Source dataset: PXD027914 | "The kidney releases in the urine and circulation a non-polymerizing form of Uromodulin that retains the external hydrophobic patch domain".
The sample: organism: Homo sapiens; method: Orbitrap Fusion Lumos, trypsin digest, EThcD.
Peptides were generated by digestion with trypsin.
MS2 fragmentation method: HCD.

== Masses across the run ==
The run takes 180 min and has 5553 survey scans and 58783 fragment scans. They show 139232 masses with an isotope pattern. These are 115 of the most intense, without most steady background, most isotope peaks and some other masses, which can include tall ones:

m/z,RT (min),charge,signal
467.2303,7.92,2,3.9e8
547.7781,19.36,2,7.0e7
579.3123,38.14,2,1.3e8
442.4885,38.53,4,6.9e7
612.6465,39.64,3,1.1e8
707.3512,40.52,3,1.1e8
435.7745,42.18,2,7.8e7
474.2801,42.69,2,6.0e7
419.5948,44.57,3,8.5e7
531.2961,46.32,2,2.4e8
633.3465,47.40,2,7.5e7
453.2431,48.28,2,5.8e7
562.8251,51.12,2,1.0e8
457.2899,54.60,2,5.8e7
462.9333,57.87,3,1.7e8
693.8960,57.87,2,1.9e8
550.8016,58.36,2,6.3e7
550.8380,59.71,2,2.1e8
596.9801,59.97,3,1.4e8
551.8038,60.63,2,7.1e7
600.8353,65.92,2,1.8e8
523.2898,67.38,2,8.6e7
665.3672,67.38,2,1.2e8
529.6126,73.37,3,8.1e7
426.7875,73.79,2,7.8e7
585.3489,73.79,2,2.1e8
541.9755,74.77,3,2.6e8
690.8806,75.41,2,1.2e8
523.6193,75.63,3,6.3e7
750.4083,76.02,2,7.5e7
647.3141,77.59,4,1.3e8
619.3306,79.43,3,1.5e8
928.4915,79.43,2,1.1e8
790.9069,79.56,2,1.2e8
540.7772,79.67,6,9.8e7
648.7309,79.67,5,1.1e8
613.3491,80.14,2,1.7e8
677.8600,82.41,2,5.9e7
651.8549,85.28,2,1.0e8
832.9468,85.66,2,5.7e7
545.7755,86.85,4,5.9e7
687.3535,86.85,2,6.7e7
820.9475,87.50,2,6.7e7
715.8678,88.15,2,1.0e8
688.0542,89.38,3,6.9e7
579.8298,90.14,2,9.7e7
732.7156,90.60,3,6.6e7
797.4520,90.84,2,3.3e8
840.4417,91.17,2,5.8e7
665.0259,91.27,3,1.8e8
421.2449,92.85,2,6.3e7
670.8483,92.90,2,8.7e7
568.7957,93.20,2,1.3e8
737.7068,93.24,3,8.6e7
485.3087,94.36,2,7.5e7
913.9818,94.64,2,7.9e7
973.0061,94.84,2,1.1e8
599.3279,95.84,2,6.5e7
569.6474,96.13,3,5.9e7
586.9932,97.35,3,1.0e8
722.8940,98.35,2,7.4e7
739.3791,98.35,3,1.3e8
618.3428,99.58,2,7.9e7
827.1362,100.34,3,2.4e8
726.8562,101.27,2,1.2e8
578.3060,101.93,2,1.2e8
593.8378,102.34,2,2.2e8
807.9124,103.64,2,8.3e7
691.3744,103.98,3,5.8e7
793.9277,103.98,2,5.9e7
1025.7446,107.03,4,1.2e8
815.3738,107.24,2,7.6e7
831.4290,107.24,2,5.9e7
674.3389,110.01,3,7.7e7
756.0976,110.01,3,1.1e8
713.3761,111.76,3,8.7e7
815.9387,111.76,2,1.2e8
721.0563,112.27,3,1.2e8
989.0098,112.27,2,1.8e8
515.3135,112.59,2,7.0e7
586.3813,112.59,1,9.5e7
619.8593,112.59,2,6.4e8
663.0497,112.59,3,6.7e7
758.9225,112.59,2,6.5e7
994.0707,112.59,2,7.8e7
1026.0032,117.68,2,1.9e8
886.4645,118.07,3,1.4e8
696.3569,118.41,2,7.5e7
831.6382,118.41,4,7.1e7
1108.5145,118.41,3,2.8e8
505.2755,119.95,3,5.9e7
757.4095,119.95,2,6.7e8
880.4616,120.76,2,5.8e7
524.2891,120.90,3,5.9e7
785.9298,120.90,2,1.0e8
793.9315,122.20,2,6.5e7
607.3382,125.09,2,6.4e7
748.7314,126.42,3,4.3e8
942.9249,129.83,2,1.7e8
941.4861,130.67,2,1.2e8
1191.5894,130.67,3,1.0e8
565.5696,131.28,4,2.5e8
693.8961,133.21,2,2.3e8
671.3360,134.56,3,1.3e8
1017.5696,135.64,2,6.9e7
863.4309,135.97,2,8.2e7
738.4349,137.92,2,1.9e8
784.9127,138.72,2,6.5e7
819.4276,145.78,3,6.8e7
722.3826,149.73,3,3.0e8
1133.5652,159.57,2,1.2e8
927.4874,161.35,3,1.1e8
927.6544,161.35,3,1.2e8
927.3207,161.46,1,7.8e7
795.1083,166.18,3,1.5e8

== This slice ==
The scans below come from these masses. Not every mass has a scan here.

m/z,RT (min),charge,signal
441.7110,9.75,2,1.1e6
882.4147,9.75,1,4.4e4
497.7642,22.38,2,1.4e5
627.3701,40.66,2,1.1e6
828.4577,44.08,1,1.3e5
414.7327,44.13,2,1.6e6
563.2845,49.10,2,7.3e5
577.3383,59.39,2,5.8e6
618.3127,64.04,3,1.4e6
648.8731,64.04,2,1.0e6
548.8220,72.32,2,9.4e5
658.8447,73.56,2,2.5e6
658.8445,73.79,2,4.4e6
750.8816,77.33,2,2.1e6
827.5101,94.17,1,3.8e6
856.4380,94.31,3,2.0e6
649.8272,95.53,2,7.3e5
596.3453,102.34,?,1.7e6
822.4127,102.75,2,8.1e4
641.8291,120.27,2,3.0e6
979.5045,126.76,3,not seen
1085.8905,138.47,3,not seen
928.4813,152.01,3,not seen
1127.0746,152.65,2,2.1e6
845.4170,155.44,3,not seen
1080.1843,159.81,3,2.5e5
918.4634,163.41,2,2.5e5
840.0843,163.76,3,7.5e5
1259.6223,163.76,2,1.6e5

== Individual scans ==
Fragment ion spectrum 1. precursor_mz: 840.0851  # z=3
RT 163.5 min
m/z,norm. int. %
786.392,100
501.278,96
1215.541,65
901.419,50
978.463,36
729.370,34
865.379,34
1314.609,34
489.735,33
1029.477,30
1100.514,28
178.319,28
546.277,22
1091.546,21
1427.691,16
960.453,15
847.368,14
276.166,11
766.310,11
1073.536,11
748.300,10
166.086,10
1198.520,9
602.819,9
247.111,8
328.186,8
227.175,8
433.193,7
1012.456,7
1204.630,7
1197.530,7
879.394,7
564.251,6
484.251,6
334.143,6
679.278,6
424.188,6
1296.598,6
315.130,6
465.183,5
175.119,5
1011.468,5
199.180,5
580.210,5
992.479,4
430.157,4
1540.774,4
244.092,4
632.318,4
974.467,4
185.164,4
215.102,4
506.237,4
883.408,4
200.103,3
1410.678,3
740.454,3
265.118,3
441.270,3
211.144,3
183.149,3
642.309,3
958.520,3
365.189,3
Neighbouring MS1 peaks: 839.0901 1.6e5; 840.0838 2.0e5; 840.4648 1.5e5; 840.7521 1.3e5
Candidate: VM[Oxidation]SMVDSVLLLVDAQDGPMPQTR
Reliability: confident, 99%
Peak labels: y1 at 175.12, int LL-CO at 199.18, int AQ at 200.10, int VD at 215.10, int LL at 227.18, int QD at 244.09, b2 at 247.11, y2 at 276.17, int DAQ at 315.13, int LVD at 328.19, b3 at 334.14, y6²⁺ at 365.19, int DAQD at 430.16, int LLVD at 441.27, b4 at 465.18, y4-NH3 at 484.25, y4 at 501.28, y9-H2O²⁺ at 506.24, b5 at 564.25, y5 at 632.32, b6 at 679.28, y6 at 729.37, b7-H2O at 748.30, b7 at 766.31, y7 at 786.39, b8-H2O at 847.37, b8 at 865.38, y8-H2O at 883.41, y8 at 901.42, b9-H2O at 960.45, b9 at 978.46, y9-H2O at 1011.47, y9-NH3 at 1012.46, y9 at 1029.48, b10-H2O at 1073.54, b10 at 1091.55, y10 at 1100.51, y11-H2O at 1197.53, y11-NH3 at 1198.52, b11 at 1204.63, y11 at 1215.54, y12-H2O at 1296.60, y12 at 1314.61, y13-NH3 at 1410.68, y13 at 1427.69, y14 at 1540.77

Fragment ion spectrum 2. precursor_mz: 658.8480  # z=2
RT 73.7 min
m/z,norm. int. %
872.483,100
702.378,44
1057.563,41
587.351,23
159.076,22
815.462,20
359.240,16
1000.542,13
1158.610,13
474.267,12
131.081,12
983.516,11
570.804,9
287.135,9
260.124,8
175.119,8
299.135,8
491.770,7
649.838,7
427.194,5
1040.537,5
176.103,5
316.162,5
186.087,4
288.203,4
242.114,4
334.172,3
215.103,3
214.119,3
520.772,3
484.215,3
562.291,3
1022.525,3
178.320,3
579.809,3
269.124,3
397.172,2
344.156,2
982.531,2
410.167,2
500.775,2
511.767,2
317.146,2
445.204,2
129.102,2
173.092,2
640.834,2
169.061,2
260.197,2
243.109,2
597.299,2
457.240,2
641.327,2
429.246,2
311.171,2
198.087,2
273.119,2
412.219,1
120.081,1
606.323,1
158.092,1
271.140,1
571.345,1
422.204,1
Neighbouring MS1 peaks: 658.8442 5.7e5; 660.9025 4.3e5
Candidate: SATGQGLDLDALR
Reliability: leaning, 65%
Close rivals: SATGQGLDLDAIR (doubtful, 25%)
Peak labels for the first candidate: a2 at 131.08, y1-NH3 at 158.09, b2 at 159.08, int AT at 173.09, y1 at 175.12, int GQ at 186.09, b3-H2O at 242.11, int GQG at 243.11, b3 at 260.12, int TGQ-H2O at 269.12, int TGQ at 287.14, y2 at 288.20, b4-H2O at 299.14, b4 at 317.15, int TGQG at 344.16, y3 at 359.24, b5-H2O at 427.19, b5 at 445.20, y4-NH3 at 457.24, y4 at 474.27, b6-H2O at 484.22, y9-H2O²⁺ at 491.77, y9²⁺ at 500.78, y10-NH3²⁺ at 520.77, y11-H2O²⁺ at 570.80, y11²⁺ at 579.81, y5 at 587.35, b7-H2O at 597.30, y12-H2O²⁺ at 606.32, precursor-H2O²⁺ at 649.84, y6 at 702.38, y7 at 815.46, y8 at 872.48, y9-H2O at 982.53, y9-NH3 at 983.52, y9 at 1000.54, y10-NH3 at 1040.54, y10 at 1057.56, y11 at 1158.61

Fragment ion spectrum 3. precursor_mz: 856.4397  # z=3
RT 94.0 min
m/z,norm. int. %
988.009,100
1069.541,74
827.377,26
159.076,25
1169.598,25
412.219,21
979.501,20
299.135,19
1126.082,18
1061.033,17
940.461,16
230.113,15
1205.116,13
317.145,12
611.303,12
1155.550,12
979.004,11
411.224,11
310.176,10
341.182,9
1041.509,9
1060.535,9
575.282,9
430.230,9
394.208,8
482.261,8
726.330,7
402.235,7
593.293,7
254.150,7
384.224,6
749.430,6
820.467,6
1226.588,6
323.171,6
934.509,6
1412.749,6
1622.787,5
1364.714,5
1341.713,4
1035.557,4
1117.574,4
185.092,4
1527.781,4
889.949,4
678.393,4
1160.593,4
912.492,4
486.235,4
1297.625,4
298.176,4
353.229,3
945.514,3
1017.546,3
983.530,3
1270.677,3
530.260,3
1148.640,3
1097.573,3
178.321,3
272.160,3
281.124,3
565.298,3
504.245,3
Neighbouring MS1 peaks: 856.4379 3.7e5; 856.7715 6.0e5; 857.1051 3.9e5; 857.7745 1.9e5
Candidate: SAASLYPVRPEVAANTLTDEATYK
Reliability: confident, 99%
Peak labels: b2 at 159.08, b3 at 230.11, int ASL-H2O at 254.15, int ASL at 272.16, b4-H2O at 299.14, y2 at 310.18, b4 at 317.15, int PVR at 353.23, a5 at 402.24, y3 at 411.22, b5-H2O at 412.22, b5 at 430.23, y4 at 482.26, a6 at 565.30, b6-H2O at 575.28, b6 at 593.29, y5 at 611.30, int PVRPEV at 678.39, y6 at 726.33, y7 at 827.38, y16²⁺ at 889.95, b18-H2O²⁺ at 912.49, y8 at 940.46, b9 at 945.51, b19²⁺ at 979.00, y18-NH3²⁺ at 979.50, y18²⁺ at 988.01, y9 at 1041.51, y19-H2O²⁺ at 1060.54, y19-NH3²⁺ at 1061.03, y19²⁺ at 1069.54, y20-NH3²⁺ at 1117.57, y20²⁺ at 1126.08, y10 at 1155.55, y21-H2O²⁺ at 1160.59, y21²⁺ at 1169.60, y22²⁺ at 1205.12, y11 at 1226.59, b12 at 1270.68, y12 at 1297.63, b13 at 1341.71, b14 at 1412.75, y15 at 1622.79

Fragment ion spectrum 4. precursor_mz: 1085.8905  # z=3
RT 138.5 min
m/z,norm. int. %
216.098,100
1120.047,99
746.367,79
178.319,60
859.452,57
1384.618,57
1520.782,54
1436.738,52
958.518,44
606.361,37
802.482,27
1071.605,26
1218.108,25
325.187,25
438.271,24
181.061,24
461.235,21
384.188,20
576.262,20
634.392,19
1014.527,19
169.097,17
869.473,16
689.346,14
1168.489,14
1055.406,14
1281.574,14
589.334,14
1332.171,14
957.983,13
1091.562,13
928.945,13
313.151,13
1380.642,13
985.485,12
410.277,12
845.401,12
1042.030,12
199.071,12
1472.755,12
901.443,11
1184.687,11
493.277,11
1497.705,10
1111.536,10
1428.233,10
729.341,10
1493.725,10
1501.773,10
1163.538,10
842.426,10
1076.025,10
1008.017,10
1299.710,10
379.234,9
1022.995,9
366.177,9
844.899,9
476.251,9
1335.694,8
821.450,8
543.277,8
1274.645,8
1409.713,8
Candidate: SQPAPLNLPVPPHNYESDDIIVIGLDKENA
Reliability: confident, 99%
Peak labels: int PA at 169.10, b2-NH3 at 199.07, b2 at 216.10, b3 at 313.15, int PLN at 325.19, b4-H2O at 366.18, int PAPL at 379.23, b4 at 384.19, int PLNL at 438.27, y4 at 461.24, int PAPLN at 493.28, y5 at 576.26, int PAPLNL at 606.36, int PLNLPV at 634.39, y6 at 689.35, y7-NH3 at 729.34, y7 at 746.37, b8 at 821.45, y8-NH3 at 842.43, y8 at 859.45, y9 at 958.52, y18²⁺ at 1023.00, y10 at 1071.61, y20-NH3²⁺ at 1111.54, y20²⁺ at 1120.05, y11 at 1184.69, y22²⁺ at 1218.11, y23²⁺ at 1274.65, y12 at 1299.71, y26-NH3²⁺ at 1428.23, y26²⁺ at 1436.74, y14 at 1501.77, y28²⁺ at 1520.78

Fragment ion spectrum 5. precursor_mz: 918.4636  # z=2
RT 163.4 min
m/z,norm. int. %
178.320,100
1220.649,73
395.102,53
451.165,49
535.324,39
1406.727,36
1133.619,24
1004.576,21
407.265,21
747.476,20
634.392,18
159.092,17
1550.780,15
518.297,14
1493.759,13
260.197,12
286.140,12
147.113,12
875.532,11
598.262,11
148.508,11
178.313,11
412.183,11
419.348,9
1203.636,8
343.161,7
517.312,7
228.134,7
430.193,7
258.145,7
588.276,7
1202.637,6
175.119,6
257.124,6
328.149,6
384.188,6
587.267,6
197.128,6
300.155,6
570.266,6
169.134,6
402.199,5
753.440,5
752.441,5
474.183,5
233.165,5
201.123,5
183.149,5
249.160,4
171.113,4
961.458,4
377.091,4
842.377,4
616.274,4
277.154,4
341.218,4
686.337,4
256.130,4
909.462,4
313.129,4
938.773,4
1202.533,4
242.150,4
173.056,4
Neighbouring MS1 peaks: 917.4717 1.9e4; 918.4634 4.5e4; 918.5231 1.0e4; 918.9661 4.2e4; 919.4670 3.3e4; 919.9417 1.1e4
Candidate: DGLGSWSEEQLVQFLK
Reliability: confident, 99%
Peak labels: y1 at 147.11, imm W at 159.09, int GL at 171.11, b2 at 173.06, int VQ at 228.13, int QL at 242.15, a3 at 258.15, y2 at 260.20, b3 at 286.14, int QLV at 341.22, b4 at 343.16, a5 at 402.20, y3 at 407.27, b5-H2O at 412.18, b5 at 430.19, int SEEQ at 474.18, y4-H2O at 517.31, y4-NH3 at 518.30, y4 at 535.32, a6 at 588.28, b6-H2O at 598.26, b6 at 616.27, y5 at 634.39, y6 at 747.48, y7 at 875.53, precursor-H2O²⁺ at 909.46, y8 at 1004.58, y9 at 1133.62, b11 at 1202.53, y10-H2O at 1202.64, y10-H2O isotope at 1203.64, y10 at 1220.65, y11 at 1406.73, y12 at 1493.76, y13 at 1550.78

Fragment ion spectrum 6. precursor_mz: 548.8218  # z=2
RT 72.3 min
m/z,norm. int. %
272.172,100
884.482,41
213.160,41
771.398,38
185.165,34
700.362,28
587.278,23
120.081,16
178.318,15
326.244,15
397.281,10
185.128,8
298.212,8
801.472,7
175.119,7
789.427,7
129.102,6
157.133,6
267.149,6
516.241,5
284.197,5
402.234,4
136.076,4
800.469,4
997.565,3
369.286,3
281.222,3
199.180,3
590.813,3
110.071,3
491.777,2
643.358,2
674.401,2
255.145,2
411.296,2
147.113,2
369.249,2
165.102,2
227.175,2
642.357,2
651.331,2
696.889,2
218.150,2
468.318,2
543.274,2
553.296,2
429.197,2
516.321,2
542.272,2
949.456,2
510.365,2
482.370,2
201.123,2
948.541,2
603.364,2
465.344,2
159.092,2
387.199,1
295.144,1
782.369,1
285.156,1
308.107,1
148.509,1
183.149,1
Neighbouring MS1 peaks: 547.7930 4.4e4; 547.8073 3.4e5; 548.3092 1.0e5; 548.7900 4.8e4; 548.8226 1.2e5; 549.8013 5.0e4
Candidate: VLLALAEDPR
Reliability: confident, 99%
Peak labels: int LA-CO at 157.13, y1 at 175.12, int LA at 185.13, a2 at 185.17, int LL-CO at 199.18, b2 at 213.16, int LL at 227.18, y2-NH3 at 255.15, y2 at 272.17, int LLA at 298.21, b3 at 326.24, int LALA at 369.25, a4 at 369.29, y3 at 387.20, b4 at 397.28, int LLAL at 411.30, int LAED at 429.20, a5 at 482.37, b5 at 510.37, y4 at 516.24, y5 at 587.28, y6 at 700.36, y7 at 771.40, y8 at 884.48, y9 at 997.57

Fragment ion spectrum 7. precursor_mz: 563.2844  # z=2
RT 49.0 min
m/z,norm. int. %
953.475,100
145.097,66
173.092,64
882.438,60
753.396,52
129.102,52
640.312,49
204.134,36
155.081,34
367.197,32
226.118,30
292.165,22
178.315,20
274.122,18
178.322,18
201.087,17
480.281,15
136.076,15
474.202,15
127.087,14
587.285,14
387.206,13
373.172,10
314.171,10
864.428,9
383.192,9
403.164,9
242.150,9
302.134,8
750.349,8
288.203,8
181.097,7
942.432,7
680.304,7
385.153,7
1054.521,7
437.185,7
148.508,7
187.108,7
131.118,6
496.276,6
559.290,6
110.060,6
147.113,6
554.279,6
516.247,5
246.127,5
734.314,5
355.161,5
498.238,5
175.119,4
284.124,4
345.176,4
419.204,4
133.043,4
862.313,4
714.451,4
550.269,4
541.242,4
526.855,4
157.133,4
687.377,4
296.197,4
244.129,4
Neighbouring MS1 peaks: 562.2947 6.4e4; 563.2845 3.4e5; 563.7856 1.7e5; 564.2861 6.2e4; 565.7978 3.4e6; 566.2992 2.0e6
Candidate: ATAELC[Carbamidomethyl]IYKG
Reliability: confident, 99%
Peak labels: imm C(cam) at 133.04, imm Y at 136.08, a2 at 145.10, b2-H2O at 155.08, b2 at 173.09, y2-NH3 at 187.11, int AE at 201.09, y2 at 204.13, b3-H2O at 226.12, b3 at 244.13, int LC[Carbamidomethyl]-CO at 246.13, int LC[Carbamidomethyl] at 274.12, int TAE-H2O at 284.12, int YK at 292.17, int TAE at 302.13, int AEL at 314.17, a4 at 345.18, b4-H2O at 355.16, y3 at 367.20, b4 at 373.17, int ELC[Carbamidomethyl]-H2O at 385.15, int LC[Carbamidomethyl]I at 387.21, int ELC[Carbamidomethyl] at 403.16, int C[Carbamidomethyl]IY at 437.19, int AELC[Carbamidomethyl] at 474.20, y4 at 480.28, int ELC[Carbamidomethyl]I at 516.25, int LC[Carbamidomethyl]IY at 550.27, precursor-H2O²⁺ at 554.28, y5 at 640.31, y6 at 753.40, y7-H2O at 864.43, y7 at 882.44, y8 at 953.48, y9 at 1054.52

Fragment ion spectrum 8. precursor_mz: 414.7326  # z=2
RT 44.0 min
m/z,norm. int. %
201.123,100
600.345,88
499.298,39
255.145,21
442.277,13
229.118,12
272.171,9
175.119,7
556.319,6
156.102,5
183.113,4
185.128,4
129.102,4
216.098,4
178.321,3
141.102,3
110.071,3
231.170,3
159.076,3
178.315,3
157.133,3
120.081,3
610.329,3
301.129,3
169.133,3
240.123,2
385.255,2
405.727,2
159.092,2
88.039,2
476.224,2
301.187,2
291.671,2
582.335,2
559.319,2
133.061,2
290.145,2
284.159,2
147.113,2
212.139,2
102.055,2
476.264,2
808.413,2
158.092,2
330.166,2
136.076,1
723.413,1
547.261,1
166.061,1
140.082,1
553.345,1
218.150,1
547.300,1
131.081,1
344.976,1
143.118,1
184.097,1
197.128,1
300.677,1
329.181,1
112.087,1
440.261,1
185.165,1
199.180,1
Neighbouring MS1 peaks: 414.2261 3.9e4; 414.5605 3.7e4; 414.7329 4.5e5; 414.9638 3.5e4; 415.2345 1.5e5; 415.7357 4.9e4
Candidate: DITGGLPR
Reliability: fairly confident, 90%
Peak labels: a1 at 88.04, imm R-NH3 at 112.09, int TG-CO at 131.08, y1-NH3 at 158.09, int TG at 159.08, y1 at 175.12, a2 at 201.12, int TGG at 216.10, b2 at 229.12, y2-NH3 at 255.15, y2 at 272.17, y6-H2O²⁺ at 291.67, y6²⁺ at 300.68, int ITGG at 329.18, b3 at 330.17, y3 at 385.26, precursor-H2O²⁺ at 405.73, y4 at 442.28, y5 at 499.30, y6-H2O at 582.34, y6 at 600.35

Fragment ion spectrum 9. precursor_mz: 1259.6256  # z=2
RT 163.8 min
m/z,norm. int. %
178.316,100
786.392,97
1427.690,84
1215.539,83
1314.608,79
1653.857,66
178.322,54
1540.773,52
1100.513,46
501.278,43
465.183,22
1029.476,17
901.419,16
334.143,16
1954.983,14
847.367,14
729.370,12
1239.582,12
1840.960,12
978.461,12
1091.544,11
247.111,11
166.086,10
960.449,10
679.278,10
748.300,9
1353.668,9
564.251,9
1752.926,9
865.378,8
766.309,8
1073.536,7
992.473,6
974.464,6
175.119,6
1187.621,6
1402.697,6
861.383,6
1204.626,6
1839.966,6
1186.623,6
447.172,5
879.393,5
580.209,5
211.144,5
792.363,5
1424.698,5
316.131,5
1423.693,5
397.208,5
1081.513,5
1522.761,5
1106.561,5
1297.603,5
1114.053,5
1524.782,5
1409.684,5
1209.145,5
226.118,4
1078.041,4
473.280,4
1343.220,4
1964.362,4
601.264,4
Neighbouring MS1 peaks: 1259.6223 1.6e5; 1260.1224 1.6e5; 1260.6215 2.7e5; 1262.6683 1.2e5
The same neutral mass as scan 1, at another charge and at about the same time. Shared peaks include that scan's y7, y8, y9, y10, y11, y12, y13 and y14.
Candidate: VM[Oxidation]SMVDSVLLLVDAQDGPMPQTR
Reliability: confident, 99%
Peak labels: y1 at 175.12, int PQ at 226.12, b2 at 247.11, b3-H2O at 316.13, b3 at 334.14, b4-H2O at 447.17, b4 at 465.18, y4 at 501.28, b5 at 564.25, b6 at 679.28, y6 at 729.37, b7-H2O at 748.30, b7 at 766.31, y7 at 786.39, b8-H2O at 847.37, b8 at 865.38, y8 at 901.42, b9-H2O at 960.45, b9 at 978.46, y9 at 1029.48, b10-H2O at 1073.54, b10 at 1091.54, y10 at 1100.51, b11-H2O at 1186.62, b11-H2O isotope at 1187.62, b11 at 1204.63, y11 at 1215.54, y12 at 1314.61, y13-H2O at 1409.68, y13 at 1427.69, y14-H2O at 1522.76, y14 at 1540.77, y15 at 1653.86, y16 at 1752.93, y17 at 1839.97, y17 isotope at 1840.96, y18 at 1954.98

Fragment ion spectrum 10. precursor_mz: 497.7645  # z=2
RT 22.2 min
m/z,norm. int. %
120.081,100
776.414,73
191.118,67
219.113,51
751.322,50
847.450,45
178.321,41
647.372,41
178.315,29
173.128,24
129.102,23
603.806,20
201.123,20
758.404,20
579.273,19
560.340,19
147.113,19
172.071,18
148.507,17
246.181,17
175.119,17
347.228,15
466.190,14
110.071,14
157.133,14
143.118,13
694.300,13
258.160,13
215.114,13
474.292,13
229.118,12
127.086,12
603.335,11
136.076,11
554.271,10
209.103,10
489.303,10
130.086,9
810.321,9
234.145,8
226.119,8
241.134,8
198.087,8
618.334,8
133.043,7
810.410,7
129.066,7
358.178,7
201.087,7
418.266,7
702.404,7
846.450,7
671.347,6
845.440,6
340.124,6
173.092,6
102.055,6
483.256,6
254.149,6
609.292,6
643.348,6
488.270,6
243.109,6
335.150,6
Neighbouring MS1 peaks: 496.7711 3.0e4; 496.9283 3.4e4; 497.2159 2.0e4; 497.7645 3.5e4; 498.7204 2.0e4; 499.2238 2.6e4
Candidate: FAESAAATVK
Reliability: confident, 99%
Peak labels: imm E at 102.06, imm F at 120.08, y1-H2O at 129.10, y1-NH3 at 130.09, y1 at 147.11, int AT at 173.09, int TV-CO at 173.13, a2 at 191.12, int AE at 201.09, int TV at 201.12, b2 at 219.11, y2 at 246.18, y3 at 347.23, y4 at 418.27, y5 at 489.30, y6 at 560.34, y7 at 647.37, y8-H2O at 758.40, y8 at 776.41, y9 at 847.45

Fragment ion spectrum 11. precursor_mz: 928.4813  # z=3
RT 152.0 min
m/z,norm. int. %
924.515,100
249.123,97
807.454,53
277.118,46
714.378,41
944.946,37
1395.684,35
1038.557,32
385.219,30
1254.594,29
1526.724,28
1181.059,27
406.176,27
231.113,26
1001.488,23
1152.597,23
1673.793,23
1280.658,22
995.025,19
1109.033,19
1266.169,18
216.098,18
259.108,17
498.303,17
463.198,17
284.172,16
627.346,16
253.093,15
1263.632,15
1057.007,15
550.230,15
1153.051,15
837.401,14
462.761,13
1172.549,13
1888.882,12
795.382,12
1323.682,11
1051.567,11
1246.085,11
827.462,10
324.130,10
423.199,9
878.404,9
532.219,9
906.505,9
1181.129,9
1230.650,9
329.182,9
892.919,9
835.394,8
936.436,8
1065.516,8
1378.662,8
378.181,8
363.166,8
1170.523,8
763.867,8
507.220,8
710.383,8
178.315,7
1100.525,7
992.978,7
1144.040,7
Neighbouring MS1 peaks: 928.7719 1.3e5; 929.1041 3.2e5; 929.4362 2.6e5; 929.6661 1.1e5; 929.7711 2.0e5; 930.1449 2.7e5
Candidate: HDAVC[Carbamidomethyl]VLPYDPLRDEVVLIEQFR
Reliability: fairly confident, 90%
Peak labels: b2 at 253.09, b3 at 324.13, b4 at 423.20, b7 at 795.38, y13²⁺ at 807.45, y16²⁺ at 995.03, y17²⁺ at 1051.57, b10 at 1170.52, y20²⁺ at 1230.65, y21²⁺ at 1266.17, y22²⁺ at 1323.68
Likely interfering peptide: EFFGSSQLSQFMDQNNPLSEITHK/3 at m/z 928.77, with b2 at 277.12, y2 at 284.17, y3 at 385.22, y4 at 498.30, y5 at 627.35, y6 at 714.38, y7 at 827.46, y8 at 924.52, y9 at 1038.56, y10 at 1152.60, y11 at 1280.66, y12 at 1395.68, y13 at 1526.72, y14 at 1673.79, y16 at 1888.88

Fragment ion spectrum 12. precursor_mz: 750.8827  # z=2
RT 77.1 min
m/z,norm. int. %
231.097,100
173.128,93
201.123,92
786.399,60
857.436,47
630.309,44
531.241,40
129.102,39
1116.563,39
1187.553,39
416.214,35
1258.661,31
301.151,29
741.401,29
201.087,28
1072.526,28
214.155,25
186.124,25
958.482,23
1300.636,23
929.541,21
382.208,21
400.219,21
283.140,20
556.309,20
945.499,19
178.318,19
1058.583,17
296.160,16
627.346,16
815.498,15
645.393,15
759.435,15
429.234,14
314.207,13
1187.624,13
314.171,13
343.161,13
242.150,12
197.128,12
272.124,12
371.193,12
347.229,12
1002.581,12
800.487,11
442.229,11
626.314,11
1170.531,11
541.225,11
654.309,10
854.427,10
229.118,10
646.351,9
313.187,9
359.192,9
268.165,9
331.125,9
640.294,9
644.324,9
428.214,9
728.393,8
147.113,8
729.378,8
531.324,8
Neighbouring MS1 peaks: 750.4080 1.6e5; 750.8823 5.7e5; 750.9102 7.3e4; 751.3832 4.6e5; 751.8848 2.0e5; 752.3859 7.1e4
Candidate: SLLDNTAGVVDGKPD
Reliability: leaning, 75%
Close rivals: SLIDNTAGVVDGKPD (doubtful, 25%)
Peak labels for the first candidate: a2 at 173.13, int GK at 186.12, b2 at 201.12, int LD at 229.12, y2 at 231.10, int VDG at 272.12, int DGK at 301.15, int VVD at 314.17, b3 at 314.21, int DNT at 331.13, int LDN at 343.16, y3 at 359.19, int GVVD at 371.19, int VDGK at 400.22, y4 at 416.21, b4 at 429.23, y5 at 531.24, b6-H2O at 626.31, y6 at 630.31, b6 at 644.32, y7 at 729.38, y8 at 786.40, b9-NH3 at 854.43, y9 at 857.44, y10 at 958.48, y11 at 1072.53, y12-NH3 at 1170.53, y12 at 1187.55, y13 at 1300.64
Likely interfering peptide: QLAEENGINLASIK/2 at m/z 750.41, with y1 at 147.11, b2 at 242.15, b3 at 313.19, y3 at 347.23, b4 at 442.23, y6 at 645.39, y8 at 815.50, y9 at 929.54, y10 at 1058.58, y11 at 1187.62, y12 at 1258.66

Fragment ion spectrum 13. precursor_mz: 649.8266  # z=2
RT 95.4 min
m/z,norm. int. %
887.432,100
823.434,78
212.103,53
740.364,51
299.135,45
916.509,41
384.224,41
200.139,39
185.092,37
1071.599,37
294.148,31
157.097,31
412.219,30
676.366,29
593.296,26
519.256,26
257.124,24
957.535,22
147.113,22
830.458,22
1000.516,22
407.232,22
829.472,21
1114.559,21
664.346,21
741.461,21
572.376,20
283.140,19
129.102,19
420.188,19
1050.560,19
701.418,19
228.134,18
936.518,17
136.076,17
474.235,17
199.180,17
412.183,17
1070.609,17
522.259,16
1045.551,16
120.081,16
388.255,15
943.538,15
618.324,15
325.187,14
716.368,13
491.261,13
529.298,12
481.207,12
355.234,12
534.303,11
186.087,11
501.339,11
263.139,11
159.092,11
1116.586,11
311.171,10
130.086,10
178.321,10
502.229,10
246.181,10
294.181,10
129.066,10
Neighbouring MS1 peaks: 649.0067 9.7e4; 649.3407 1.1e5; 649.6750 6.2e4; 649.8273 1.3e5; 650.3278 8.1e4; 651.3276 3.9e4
Candidate: SPNIFFADIM[Oxidation]K
Reliability: confident, 99%
Peak labels: imm F at 120.08, y1-H2O at 129.10, y1-NH3 at 130.09, y1 at 147.11, a2 at 157.10, b2 at 185.09, y2 at 294.15, b3 at 299.14, int PNI at 325.19, a4 at 384.22, y3 at 407.23, b4 at 412.22, int FFAD at 481.21, y4 at 522.26, y5-CH4SO at 529.30, y5 at 593.30, y6-CH4SO at 676.37, y6 at 740.36, y7-CH4SO at 823.43, y7 at 887.43, y8-CH4SO at 936.52, y8 at 1000.52, y9-CH4SO at 1050.56, y9 at 1114.56

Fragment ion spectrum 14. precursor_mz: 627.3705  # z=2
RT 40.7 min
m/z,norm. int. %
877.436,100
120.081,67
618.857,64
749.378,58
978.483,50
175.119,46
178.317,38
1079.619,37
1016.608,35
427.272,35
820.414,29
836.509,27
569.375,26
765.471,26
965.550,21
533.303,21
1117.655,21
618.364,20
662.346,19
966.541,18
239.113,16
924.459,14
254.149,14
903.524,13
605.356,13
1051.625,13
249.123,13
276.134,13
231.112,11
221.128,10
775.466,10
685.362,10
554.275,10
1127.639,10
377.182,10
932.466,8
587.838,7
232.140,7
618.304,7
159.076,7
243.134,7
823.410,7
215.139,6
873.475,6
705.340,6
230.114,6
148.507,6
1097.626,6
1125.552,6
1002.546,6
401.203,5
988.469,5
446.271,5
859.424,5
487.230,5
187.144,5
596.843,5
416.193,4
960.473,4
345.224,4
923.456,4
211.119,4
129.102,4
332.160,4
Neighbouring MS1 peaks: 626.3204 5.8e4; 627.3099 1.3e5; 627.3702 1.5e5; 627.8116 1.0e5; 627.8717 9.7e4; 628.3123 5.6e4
Candidate: GTLEAGRPAILR
Reliability: fairly confident, 90%
Peak labels: b2 at 159.08, y1 at 175.12, b3-H2O at 254.15, b4 at 401.20, y8²⁺ at 427.27, y5 at 569.38, precursor-H2O²⁺ at 618.36, precursor-NH3²⁺ at 618.86, b7 at 685.36, y7-NH3 at 765.47, y8-NH3 at 836.51, y9-NH3 at 965.55, b10 at 966.54, a11 at 1051.63, b11 at 1079.62
Likely interfering peptide: GAFTGASESTLGR/2 at m/z 627.31, with y2 at 232.14, b3 at 276.13, y3 at 345.22, b4 at 377.18, y4 at 446.27, y5 at 533.30, y6 at 662.35, y7 at 749.38, y8 at 820.41, y9 at 877.44, y10 at 978.48, y11 at 1125.55

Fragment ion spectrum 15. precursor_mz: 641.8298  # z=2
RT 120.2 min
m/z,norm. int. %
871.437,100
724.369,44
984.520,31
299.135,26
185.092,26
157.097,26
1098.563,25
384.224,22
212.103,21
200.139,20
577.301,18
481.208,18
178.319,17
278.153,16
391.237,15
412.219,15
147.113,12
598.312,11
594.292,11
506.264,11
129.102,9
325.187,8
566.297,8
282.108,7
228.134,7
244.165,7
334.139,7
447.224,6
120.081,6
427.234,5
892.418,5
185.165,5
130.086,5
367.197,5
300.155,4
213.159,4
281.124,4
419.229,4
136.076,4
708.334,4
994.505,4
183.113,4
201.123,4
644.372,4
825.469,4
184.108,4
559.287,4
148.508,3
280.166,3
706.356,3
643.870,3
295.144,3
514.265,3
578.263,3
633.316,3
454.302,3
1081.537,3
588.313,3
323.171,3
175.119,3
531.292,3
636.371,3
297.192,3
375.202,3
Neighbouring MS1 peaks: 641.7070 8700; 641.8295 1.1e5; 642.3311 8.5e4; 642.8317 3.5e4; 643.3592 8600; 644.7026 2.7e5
Relative to scan 13, this peptide measures about 15.99 Da lighter. The peaks in common include that scan's b2, b3, b4 and y1. Moved by the same mass: that scan's y2 to 278.15, y3 to 391.24, y4 to 506.26, y5 to 577.30, y6 to 724.37.
Candidate: SPNIFFADIMK
Reliability: confident, 99%
Peak labels: imm F at 120.08, y1-H2O at 129.10, y1-NH3 at 130.09, y1 at 147.11, a2 at 157.10, int PN-CO at 184.11, b2 at 185.09, int NI-CO at 200.14, int PN at 212.10, int NI at 228.13, y2 at 278.15, b3-H2O at 281.12, b3-NH3 at 282.11, int FF at 295.14, b3 at 299.14, int ADI at 300.16, int PNI at 325.19, int FAD at 334.14, int NIF at 375.20, a4 at 384.22, y3 at 391.24, b4 at 412.22, int FADI at 447.22, int FFAD at 481.21, y4 at 506.26, a5 at 531.29, b5 at 559.29, y5 at 577.30, y10²⁺ at 598.31, precursor-NH3²⁺ at 633.32, b6 at 706.36, y6 at 724.37, y7 at 871.44, b8 at 892.42, y8 at 984.52, y9-NH3 at 1081.54, y9 at 1098.56

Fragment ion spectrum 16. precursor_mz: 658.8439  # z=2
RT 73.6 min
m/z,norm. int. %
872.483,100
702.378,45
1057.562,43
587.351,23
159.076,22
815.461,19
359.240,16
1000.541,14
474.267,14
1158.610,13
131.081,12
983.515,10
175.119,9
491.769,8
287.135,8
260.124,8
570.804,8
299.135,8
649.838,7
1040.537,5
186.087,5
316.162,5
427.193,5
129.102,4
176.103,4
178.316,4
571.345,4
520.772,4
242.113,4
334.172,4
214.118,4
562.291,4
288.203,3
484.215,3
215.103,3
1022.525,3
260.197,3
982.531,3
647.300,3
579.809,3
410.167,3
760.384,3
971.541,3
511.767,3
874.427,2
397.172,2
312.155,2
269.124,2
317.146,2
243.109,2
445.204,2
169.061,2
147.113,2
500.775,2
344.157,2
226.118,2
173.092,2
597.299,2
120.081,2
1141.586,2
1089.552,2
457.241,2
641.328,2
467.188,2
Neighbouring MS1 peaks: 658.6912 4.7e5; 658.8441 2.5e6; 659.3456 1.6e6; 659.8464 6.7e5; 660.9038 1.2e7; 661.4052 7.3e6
Candidate: SATGQGLDLDALR
Reliability: leaning, 75%
Close rivals: SATGQGLDLDAIR (doubtful, 25%)
Peak labels for the first candidate: a2 at 131.08, b2 at 159.08, int AT at 173.09, y1 at 175.12, int GQ at 186.09, b3-H2O at 242.11, int GQG at 243.11, b3 at 260.12, int TGQ-H2O at 269.12, int TGQ at 287.14, y2 at 288.20, b4-H2O at 299.14, b4 at 317.15, int TGQG at 344.16, y3 at 359.24, b5-H2O at 427.19, b5 at 445.20, y4-NH3 at 457.24, y4 at 474.27, b6-H2O at 484.22, y9-H2O²⁺ at 491.77, y9²⁺ at 500.78, y10-NH3²⁺ at 520.77, y11-H2O²⁺ at 570.80, y11²⁺ at 579.81, y5 at 587.35, b7-H2O at 597.30, precursor-H2O²⁺ at 649.84, y6 at 702.38, y7 at 815.46, y8 at 872.48, y9-H2O at 982.53, y9-NH3 at 983.52, y9 at 1000.54, y10-NH3 at 1040.54, y10 at 1057.56, y11-NH3 at 1141.59, y11 at 1158.61

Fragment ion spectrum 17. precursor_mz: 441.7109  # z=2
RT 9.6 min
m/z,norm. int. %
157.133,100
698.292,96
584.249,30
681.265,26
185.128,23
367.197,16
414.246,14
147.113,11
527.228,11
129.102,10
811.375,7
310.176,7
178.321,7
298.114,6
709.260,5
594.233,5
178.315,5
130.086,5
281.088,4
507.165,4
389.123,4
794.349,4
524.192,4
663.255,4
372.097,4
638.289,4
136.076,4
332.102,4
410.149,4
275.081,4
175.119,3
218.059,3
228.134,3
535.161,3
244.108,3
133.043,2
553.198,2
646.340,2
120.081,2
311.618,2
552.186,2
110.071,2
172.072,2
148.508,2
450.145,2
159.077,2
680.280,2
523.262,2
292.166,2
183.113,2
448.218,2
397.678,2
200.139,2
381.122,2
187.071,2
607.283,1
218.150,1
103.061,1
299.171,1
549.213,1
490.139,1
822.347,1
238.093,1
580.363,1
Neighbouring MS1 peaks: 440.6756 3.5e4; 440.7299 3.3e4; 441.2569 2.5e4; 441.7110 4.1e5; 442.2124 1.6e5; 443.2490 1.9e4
Candidate: ALNGC[Carbamidomethyl]GYK
Reliability: confident, 99%
Peak labels: y1-H2O at 129.10, y1-NH3 at 130.09, imm C(cam) at 133.04, imm Y at 136.08, y1 at 147.11, a2 at 157.13, int NG at 172.07, b2 at 185.13, int LN-CO at 200.14, int GC[Carbamidomethyl] at 218.06, int LN at 228.13, int GC[Carbamidomethyl]G at 275.08, y2-H2O at 292.17, b3 at 299.17, y2 at 310.18, int NGC[Carbamidomethyl] at 332.10, y3 at 367.20, int C[Carbamidomethyl]GY at 381.12, int NGC[Carbamidomethyl]G at 389.12, y7-NH3²⁺ at 397.68, y4 at 527.23, y5 at 584.25, y6-NH3 at 681.27, y6 at 698.29, y7-NH3 at 794.35, y7 at 811.38

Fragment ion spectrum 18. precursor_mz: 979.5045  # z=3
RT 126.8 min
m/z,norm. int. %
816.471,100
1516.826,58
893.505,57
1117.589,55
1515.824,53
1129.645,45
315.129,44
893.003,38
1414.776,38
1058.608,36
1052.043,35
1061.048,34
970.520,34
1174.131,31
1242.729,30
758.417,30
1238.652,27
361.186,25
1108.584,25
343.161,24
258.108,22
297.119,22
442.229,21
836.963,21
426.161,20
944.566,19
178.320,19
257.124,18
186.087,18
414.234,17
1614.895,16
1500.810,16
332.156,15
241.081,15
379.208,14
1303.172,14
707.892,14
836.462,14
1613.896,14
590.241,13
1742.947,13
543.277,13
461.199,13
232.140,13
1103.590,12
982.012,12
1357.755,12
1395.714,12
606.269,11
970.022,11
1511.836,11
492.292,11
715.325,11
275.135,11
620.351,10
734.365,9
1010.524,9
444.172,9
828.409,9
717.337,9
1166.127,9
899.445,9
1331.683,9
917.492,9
Candidate: VFNMNKPGALLNIVHGGAEGTLIEEGQQ
Reliability: confident, 99%
Peak labels: int GGA at 186.09, y2-H2O at 257.12, y2-NH3 at 258.11, y2 at 275.14, y3-NH3 at 315.13, y3 at 332.16, b3 at 361.19, y4-NH3 at 444.17, y4 at 461.20, y5 at 590.24, b5 at 606.27, b6-NH3 at 717.34, b6 at 734.37, y8-H2O at 899.45, b18²⁺ at 917.49, b19²⁺ at 982.01, b20²⁺ at 1010.52, b21-H2O²⁺ at 1052.04, b21²⁺ at 1061.05, b22-H2O²⁺ at 1108.58, b22²⁺ at 1117.59, y23²⁺ at 1166.13, b23²⁺ at 1174.13, b24²⁺ at 1238.65, b25²⁺ at 1303.17, b26²⁺ at 1331.68, b27²⁺ at 1395.71, b14 at 1511.84

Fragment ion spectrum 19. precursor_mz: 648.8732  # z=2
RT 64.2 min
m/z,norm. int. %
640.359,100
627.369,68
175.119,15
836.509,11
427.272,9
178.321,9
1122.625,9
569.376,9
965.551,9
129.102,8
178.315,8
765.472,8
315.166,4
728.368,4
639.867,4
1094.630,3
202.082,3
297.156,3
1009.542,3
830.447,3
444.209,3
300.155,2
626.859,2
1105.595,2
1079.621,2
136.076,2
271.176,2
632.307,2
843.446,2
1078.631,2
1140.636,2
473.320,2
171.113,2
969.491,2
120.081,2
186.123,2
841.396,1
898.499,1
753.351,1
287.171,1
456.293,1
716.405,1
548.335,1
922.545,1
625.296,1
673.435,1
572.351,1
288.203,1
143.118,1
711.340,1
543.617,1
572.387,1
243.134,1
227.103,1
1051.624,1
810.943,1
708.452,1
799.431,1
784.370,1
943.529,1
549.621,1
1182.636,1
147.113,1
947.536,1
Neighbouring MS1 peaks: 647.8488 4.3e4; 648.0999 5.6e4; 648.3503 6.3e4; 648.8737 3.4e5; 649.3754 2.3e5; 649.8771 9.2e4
Against scan 14, the neutral mass is about 43.01 Da heavier. Recurring here: scan 14's y1, y5 and y8²⁺. Shifted by that mass: that scan's b2 to 202.08, b4 to 444.21, b7 to 728.37, b10 to 1009.54, b11 to 1122.63.
Candidate: [Carbamyl]-GTLEAGRPAILR
Reliability: fairly confident, 85%
Close rivals: none of these (doubtful, 15%)
Peak labels: y1 at 175.12, b2 at 202.08, int LE at 243.13, y2-NH3 at 271.18, a3 at 287.17, y2 at 288.20, b3-H2O at 297.16, b3 at 315.17, y8²⁺ at 427.27, b4 at 444.21, y10²⁺ at 548.34, y5 at 569.38, precursor-H2O²⁺ at 639.87, precursor-NH3²⁺ at 640.36, y6-NH3 at 708.45, b7-NH3 at 711.34, b7 at 728.37, y7-NH3 at 765.47, y8-NH3 at 836.51, y9-NH3 at 965.55, b10 at 1009.54, y10-NH3 at 1078.63, a11 at 1094.63, b11-NH3 at 1105.60, b11 at 1122.63

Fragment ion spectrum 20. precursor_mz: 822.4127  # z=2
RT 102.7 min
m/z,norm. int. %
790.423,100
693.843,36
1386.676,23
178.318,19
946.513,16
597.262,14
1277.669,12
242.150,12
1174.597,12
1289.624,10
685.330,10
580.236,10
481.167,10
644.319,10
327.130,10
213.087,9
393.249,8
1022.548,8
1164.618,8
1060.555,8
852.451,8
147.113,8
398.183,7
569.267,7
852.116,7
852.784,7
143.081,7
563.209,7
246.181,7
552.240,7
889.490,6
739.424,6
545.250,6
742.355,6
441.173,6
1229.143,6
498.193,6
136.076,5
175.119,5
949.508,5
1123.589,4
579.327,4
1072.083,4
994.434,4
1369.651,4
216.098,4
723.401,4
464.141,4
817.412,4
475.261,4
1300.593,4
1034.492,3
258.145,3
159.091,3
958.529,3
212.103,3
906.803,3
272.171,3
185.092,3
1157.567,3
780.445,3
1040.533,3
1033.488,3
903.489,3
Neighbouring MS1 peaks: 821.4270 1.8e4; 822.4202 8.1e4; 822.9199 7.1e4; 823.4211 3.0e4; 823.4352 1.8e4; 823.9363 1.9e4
Candidate: SGIPDNNGVPNWFVK
Reliability: confident, 99%
Peak labels: y1 at 147.11, imm W at 159.09, int PD-CO at 185.09, int PN at 212.10, int PD at 213.09, y2 at 246.18, b3 at 258.15, int PDN at 327.13, y3 at 393.25, int PNW at 398.18, int PDNN at 441.17, int PDNNG at 498.19, int PNWF at 545.25, y4 at 579.33, int PDNNGV at 597.26, int PNWFV at 644.32, y12-NH3²⁺ at 685.33, y12²⁺ at 693.84, y6 at 790.42, y7 at 889.49, y8 at 946.51, y9 at 1060.56, y10-NH3 at 1157.57, y10 at 1174.60, y11 at 1289.62, y12-NH3 at 1369.65, y12 at 1386.68

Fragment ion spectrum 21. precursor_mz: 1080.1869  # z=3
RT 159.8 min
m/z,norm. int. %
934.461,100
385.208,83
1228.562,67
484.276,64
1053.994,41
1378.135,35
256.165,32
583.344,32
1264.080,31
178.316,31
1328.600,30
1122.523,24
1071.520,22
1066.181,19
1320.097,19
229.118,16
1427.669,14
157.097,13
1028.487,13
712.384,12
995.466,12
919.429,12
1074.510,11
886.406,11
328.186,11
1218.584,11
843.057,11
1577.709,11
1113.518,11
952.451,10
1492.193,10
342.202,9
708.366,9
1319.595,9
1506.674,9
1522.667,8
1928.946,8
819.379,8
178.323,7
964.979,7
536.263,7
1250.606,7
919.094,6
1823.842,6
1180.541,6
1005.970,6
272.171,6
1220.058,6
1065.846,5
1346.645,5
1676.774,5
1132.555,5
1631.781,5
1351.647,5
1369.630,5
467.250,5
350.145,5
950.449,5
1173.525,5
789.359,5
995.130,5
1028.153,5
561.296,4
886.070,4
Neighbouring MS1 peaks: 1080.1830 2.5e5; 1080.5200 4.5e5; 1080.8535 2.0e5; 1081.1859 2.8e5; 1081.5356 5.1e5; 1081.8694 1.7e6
Candidate: [Carbamyl]-LVEVVEAPDHPWFVAC[Carbamidomethyl]QFHPEFTSTPR
Reliability: fairly confident, 90%
Peak labels: b1 at 157.10, int VE at 229.12, b2 at 256.17, y2 at 272.17, int VEV at 328.19, int PDH at 350.15, b3 at 385.21, b4 at 484.28, y9²⁺ at 536.26, y5 at 561.30, b5 at 583.34, y6 at 708.37, b6 at 712.38, y13²⁺ at 789.36, y8 at 934.46, y25³⁺ at 995.13, y25³⁺ isotope at 995.47, y26³⁺ at 1028.15, y26³⁺ isotope at 1028.49, y17²⁺ at 1053.99, y9 at 1071.52, precursor-NH3³⁺ at 1074.51, y18-H2O²⁺ at 1113.52, y18²⁺ at 1122.52, b10 at 1132.56, y10 at 1218.58, y20-NH3²⁺ at 1220.06, y20²⁺ at 1228.56, y21²⁺ at 1264.08, y22-H2O²⁺ at 1319.60, y22-NH3²⁺ at 1320.10, y22²⁺ at 1328.60, y11 at 1346.65, y23-NH3²⁺ at 1369.63, y23²⁺ at 1378.14, y24²⁺ at 1427.67, y25²⁺ at 1492.19, y12 at 1506.67, y13 at 1577.71, y14 at 1676.77, y15 at 1823.84

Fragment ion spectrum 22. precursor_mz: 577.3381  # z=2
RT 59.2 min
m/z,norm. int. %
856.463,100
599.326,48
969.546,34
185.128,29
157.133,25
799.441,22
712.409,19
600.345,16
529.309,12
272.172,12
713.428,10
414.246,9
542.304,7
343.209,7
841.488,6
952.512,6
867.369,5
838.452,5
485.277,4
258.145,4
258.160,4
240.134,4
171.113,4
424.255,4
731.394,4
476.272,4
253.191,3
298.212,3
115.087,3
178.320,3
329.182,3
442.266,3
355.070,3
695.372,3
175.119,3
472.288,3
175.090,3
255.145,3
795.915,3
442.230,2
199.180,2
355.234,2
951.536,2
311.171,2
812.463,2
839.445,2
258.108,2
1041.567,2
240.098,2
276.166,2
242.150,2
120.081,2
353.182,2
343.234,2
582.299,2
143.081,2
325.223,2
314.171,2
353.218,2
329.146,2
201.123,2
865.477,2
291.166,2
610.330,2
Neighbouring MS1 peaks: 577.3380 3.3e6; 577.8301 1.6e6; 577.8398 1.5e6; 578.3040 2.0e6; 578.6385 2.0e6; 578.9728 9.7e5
Candidate: ALLGSLGQAAPR
Reliability: tentative, 50%
Close rivals: ALIGSLGQAAPR (tentative, 50%)
Peak labels for the first candidate: int AA-CO at 115.09, int AA at 143.08, a2 at 157.13, int LG at 171.11, y1 at 175.12, b2 at 185.13, int SL at 201.12, int AAP at 240.13, y2-NH3 at 255.15, int LGS at 258.15, y2 at 272.17, b3 at 298.21, y3 at 343.21, b4 at 355.23, y4 at 414.25, b5-H2O at 424.26, b5 at 442.27, y10-H2O²⁺ at 476.27, y10²⁺ at 485.28, y5 at 542.30, y6-NH3 at 582.30, y6 at 599.33, y7 at 712.41, y8 at 799.44, y9-H2O at 838.45, y9-NH3 at 839.45, y9 at 856.46, b10-NH3 at 865.48, y10-H2O at 951.54, y10-NH3 at 952.51, y10 at 969.55
Likely interfering peptide: LAEQLAGPLSR/2 at m/z 577.83, with b3 at 314.17, b4 at 442.23, y4 at 472.29, y5 at 529.31, y6 at 600.35, y7 at 713.43, y8 at 841.49, y10 at 1041.57

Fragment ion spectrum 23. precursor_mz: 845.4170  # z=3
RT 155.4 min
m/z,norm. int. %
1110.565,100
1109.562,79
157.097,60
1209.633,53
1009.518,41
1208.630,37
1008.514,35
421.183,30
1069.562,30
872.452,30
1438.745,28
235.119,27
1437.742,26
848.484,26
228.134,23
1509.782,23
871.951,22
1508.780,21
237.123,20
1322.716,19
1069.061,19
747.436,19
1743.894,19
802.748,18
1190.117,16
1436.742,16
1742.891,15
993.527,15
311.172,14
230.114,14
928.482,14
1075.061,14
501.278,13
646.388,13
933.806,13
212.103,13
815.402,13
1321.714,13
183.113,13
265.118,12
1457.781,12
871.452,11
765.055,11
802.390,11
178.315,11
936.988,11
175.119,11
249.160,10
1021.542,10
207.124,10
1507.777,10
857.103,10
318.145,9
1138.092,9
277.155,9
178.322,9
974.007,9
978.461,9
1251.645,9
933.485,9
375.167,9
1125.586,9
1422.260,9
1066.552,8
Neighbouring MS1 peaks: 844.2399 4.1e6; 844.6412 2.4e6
Compared with scan 9, the neutral mass is about 15.99 Da heavier. The peaks in common include that scan's b9, y1 and y4. Shifted by that mass: scan 9's y7 to 802.39.
Candidate: VMSM[Oxidation]VDSVLLLVDAQDGPM[Oxidation]PQTR
Reliability: leaning, 80%
Close rivals: VM[Oxidation]SMVDSVLLLVDAQDGPM[Oxidation]PQTR (doubtful, 10%)
Peak labels for the first candidate: y1 at 175.12, b3 at 318.15, y4 at 501.28, y7 at 802.39, y17²⁺ at 928.48, b9 at 978.46

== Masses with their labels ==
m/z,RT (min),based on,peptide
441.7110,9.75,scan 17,ALNGC[Carbamidomethyl]GYK
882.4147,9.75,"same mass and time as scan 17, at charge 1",ALNGC[Carbamidomethyl]GYK
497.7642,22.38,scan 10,FAESAAATVK
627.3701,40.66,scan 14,GTLEAGRPAILR
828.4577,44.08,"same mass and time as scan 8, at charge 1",DITGGLPR
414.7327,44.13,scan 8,DITGGLPR
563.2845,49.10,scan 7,ATAELC[Carbamidomethyl]IYKG
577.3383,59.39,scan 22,ALLGSLGQAAPR (I or L uncertain)
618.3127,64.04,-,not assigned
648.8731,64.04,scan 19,[Carbamyl]-GTLEAGRPAILR
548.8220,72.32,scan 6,VLLALAEDPR
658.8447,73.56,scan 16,SATGQGLDLDALR (I or L uncertain)
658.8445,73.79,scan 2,SATGQGLDLDALR (I or L uncertain)
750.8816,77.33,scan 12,SLLDNTAGVVDGKPD (I or L uncertain)
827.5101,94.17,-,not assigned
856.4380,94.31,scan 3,SAASLYPVRPEVAANTLTDEATYK
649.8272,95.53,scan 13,SPNIFFADIM[Oxidation]K
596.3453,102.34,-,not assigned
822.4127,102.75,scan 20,SGIPDNNGVPNWFVK
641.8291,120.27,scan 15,SPNIFFADIMK
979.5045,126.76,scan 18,VFNMNKPGALLNIVHGGAEGTLIEEGQQ
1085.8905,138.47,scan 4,SQPAPLNLPVPPHNYESDDIIVIGLDKENA
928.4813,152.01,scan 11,HDAVC[Carbamidomethyl]VLPYDPLRDEVVLIEQFR
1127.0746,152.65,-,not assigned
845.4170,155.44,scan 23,VMSM[Oxidation]VDSVLLLVDAQDGPM[Oxidation]PQTR (site uncertain)
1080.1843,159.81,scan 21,[Carbamyl]-LVEVVEAPDHPWFVAC[Carbamidomethyl]QFHPEFTSTPR
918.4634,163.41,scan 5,DGLGSWSEEQLVQFLK
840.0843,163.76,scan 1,VM[Oxidation]SMVDSVLLLVDAQDGPMPQTR
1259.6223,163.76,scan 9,VM[Oxidation]SMVDSVLLLVDAQDGPMPQTR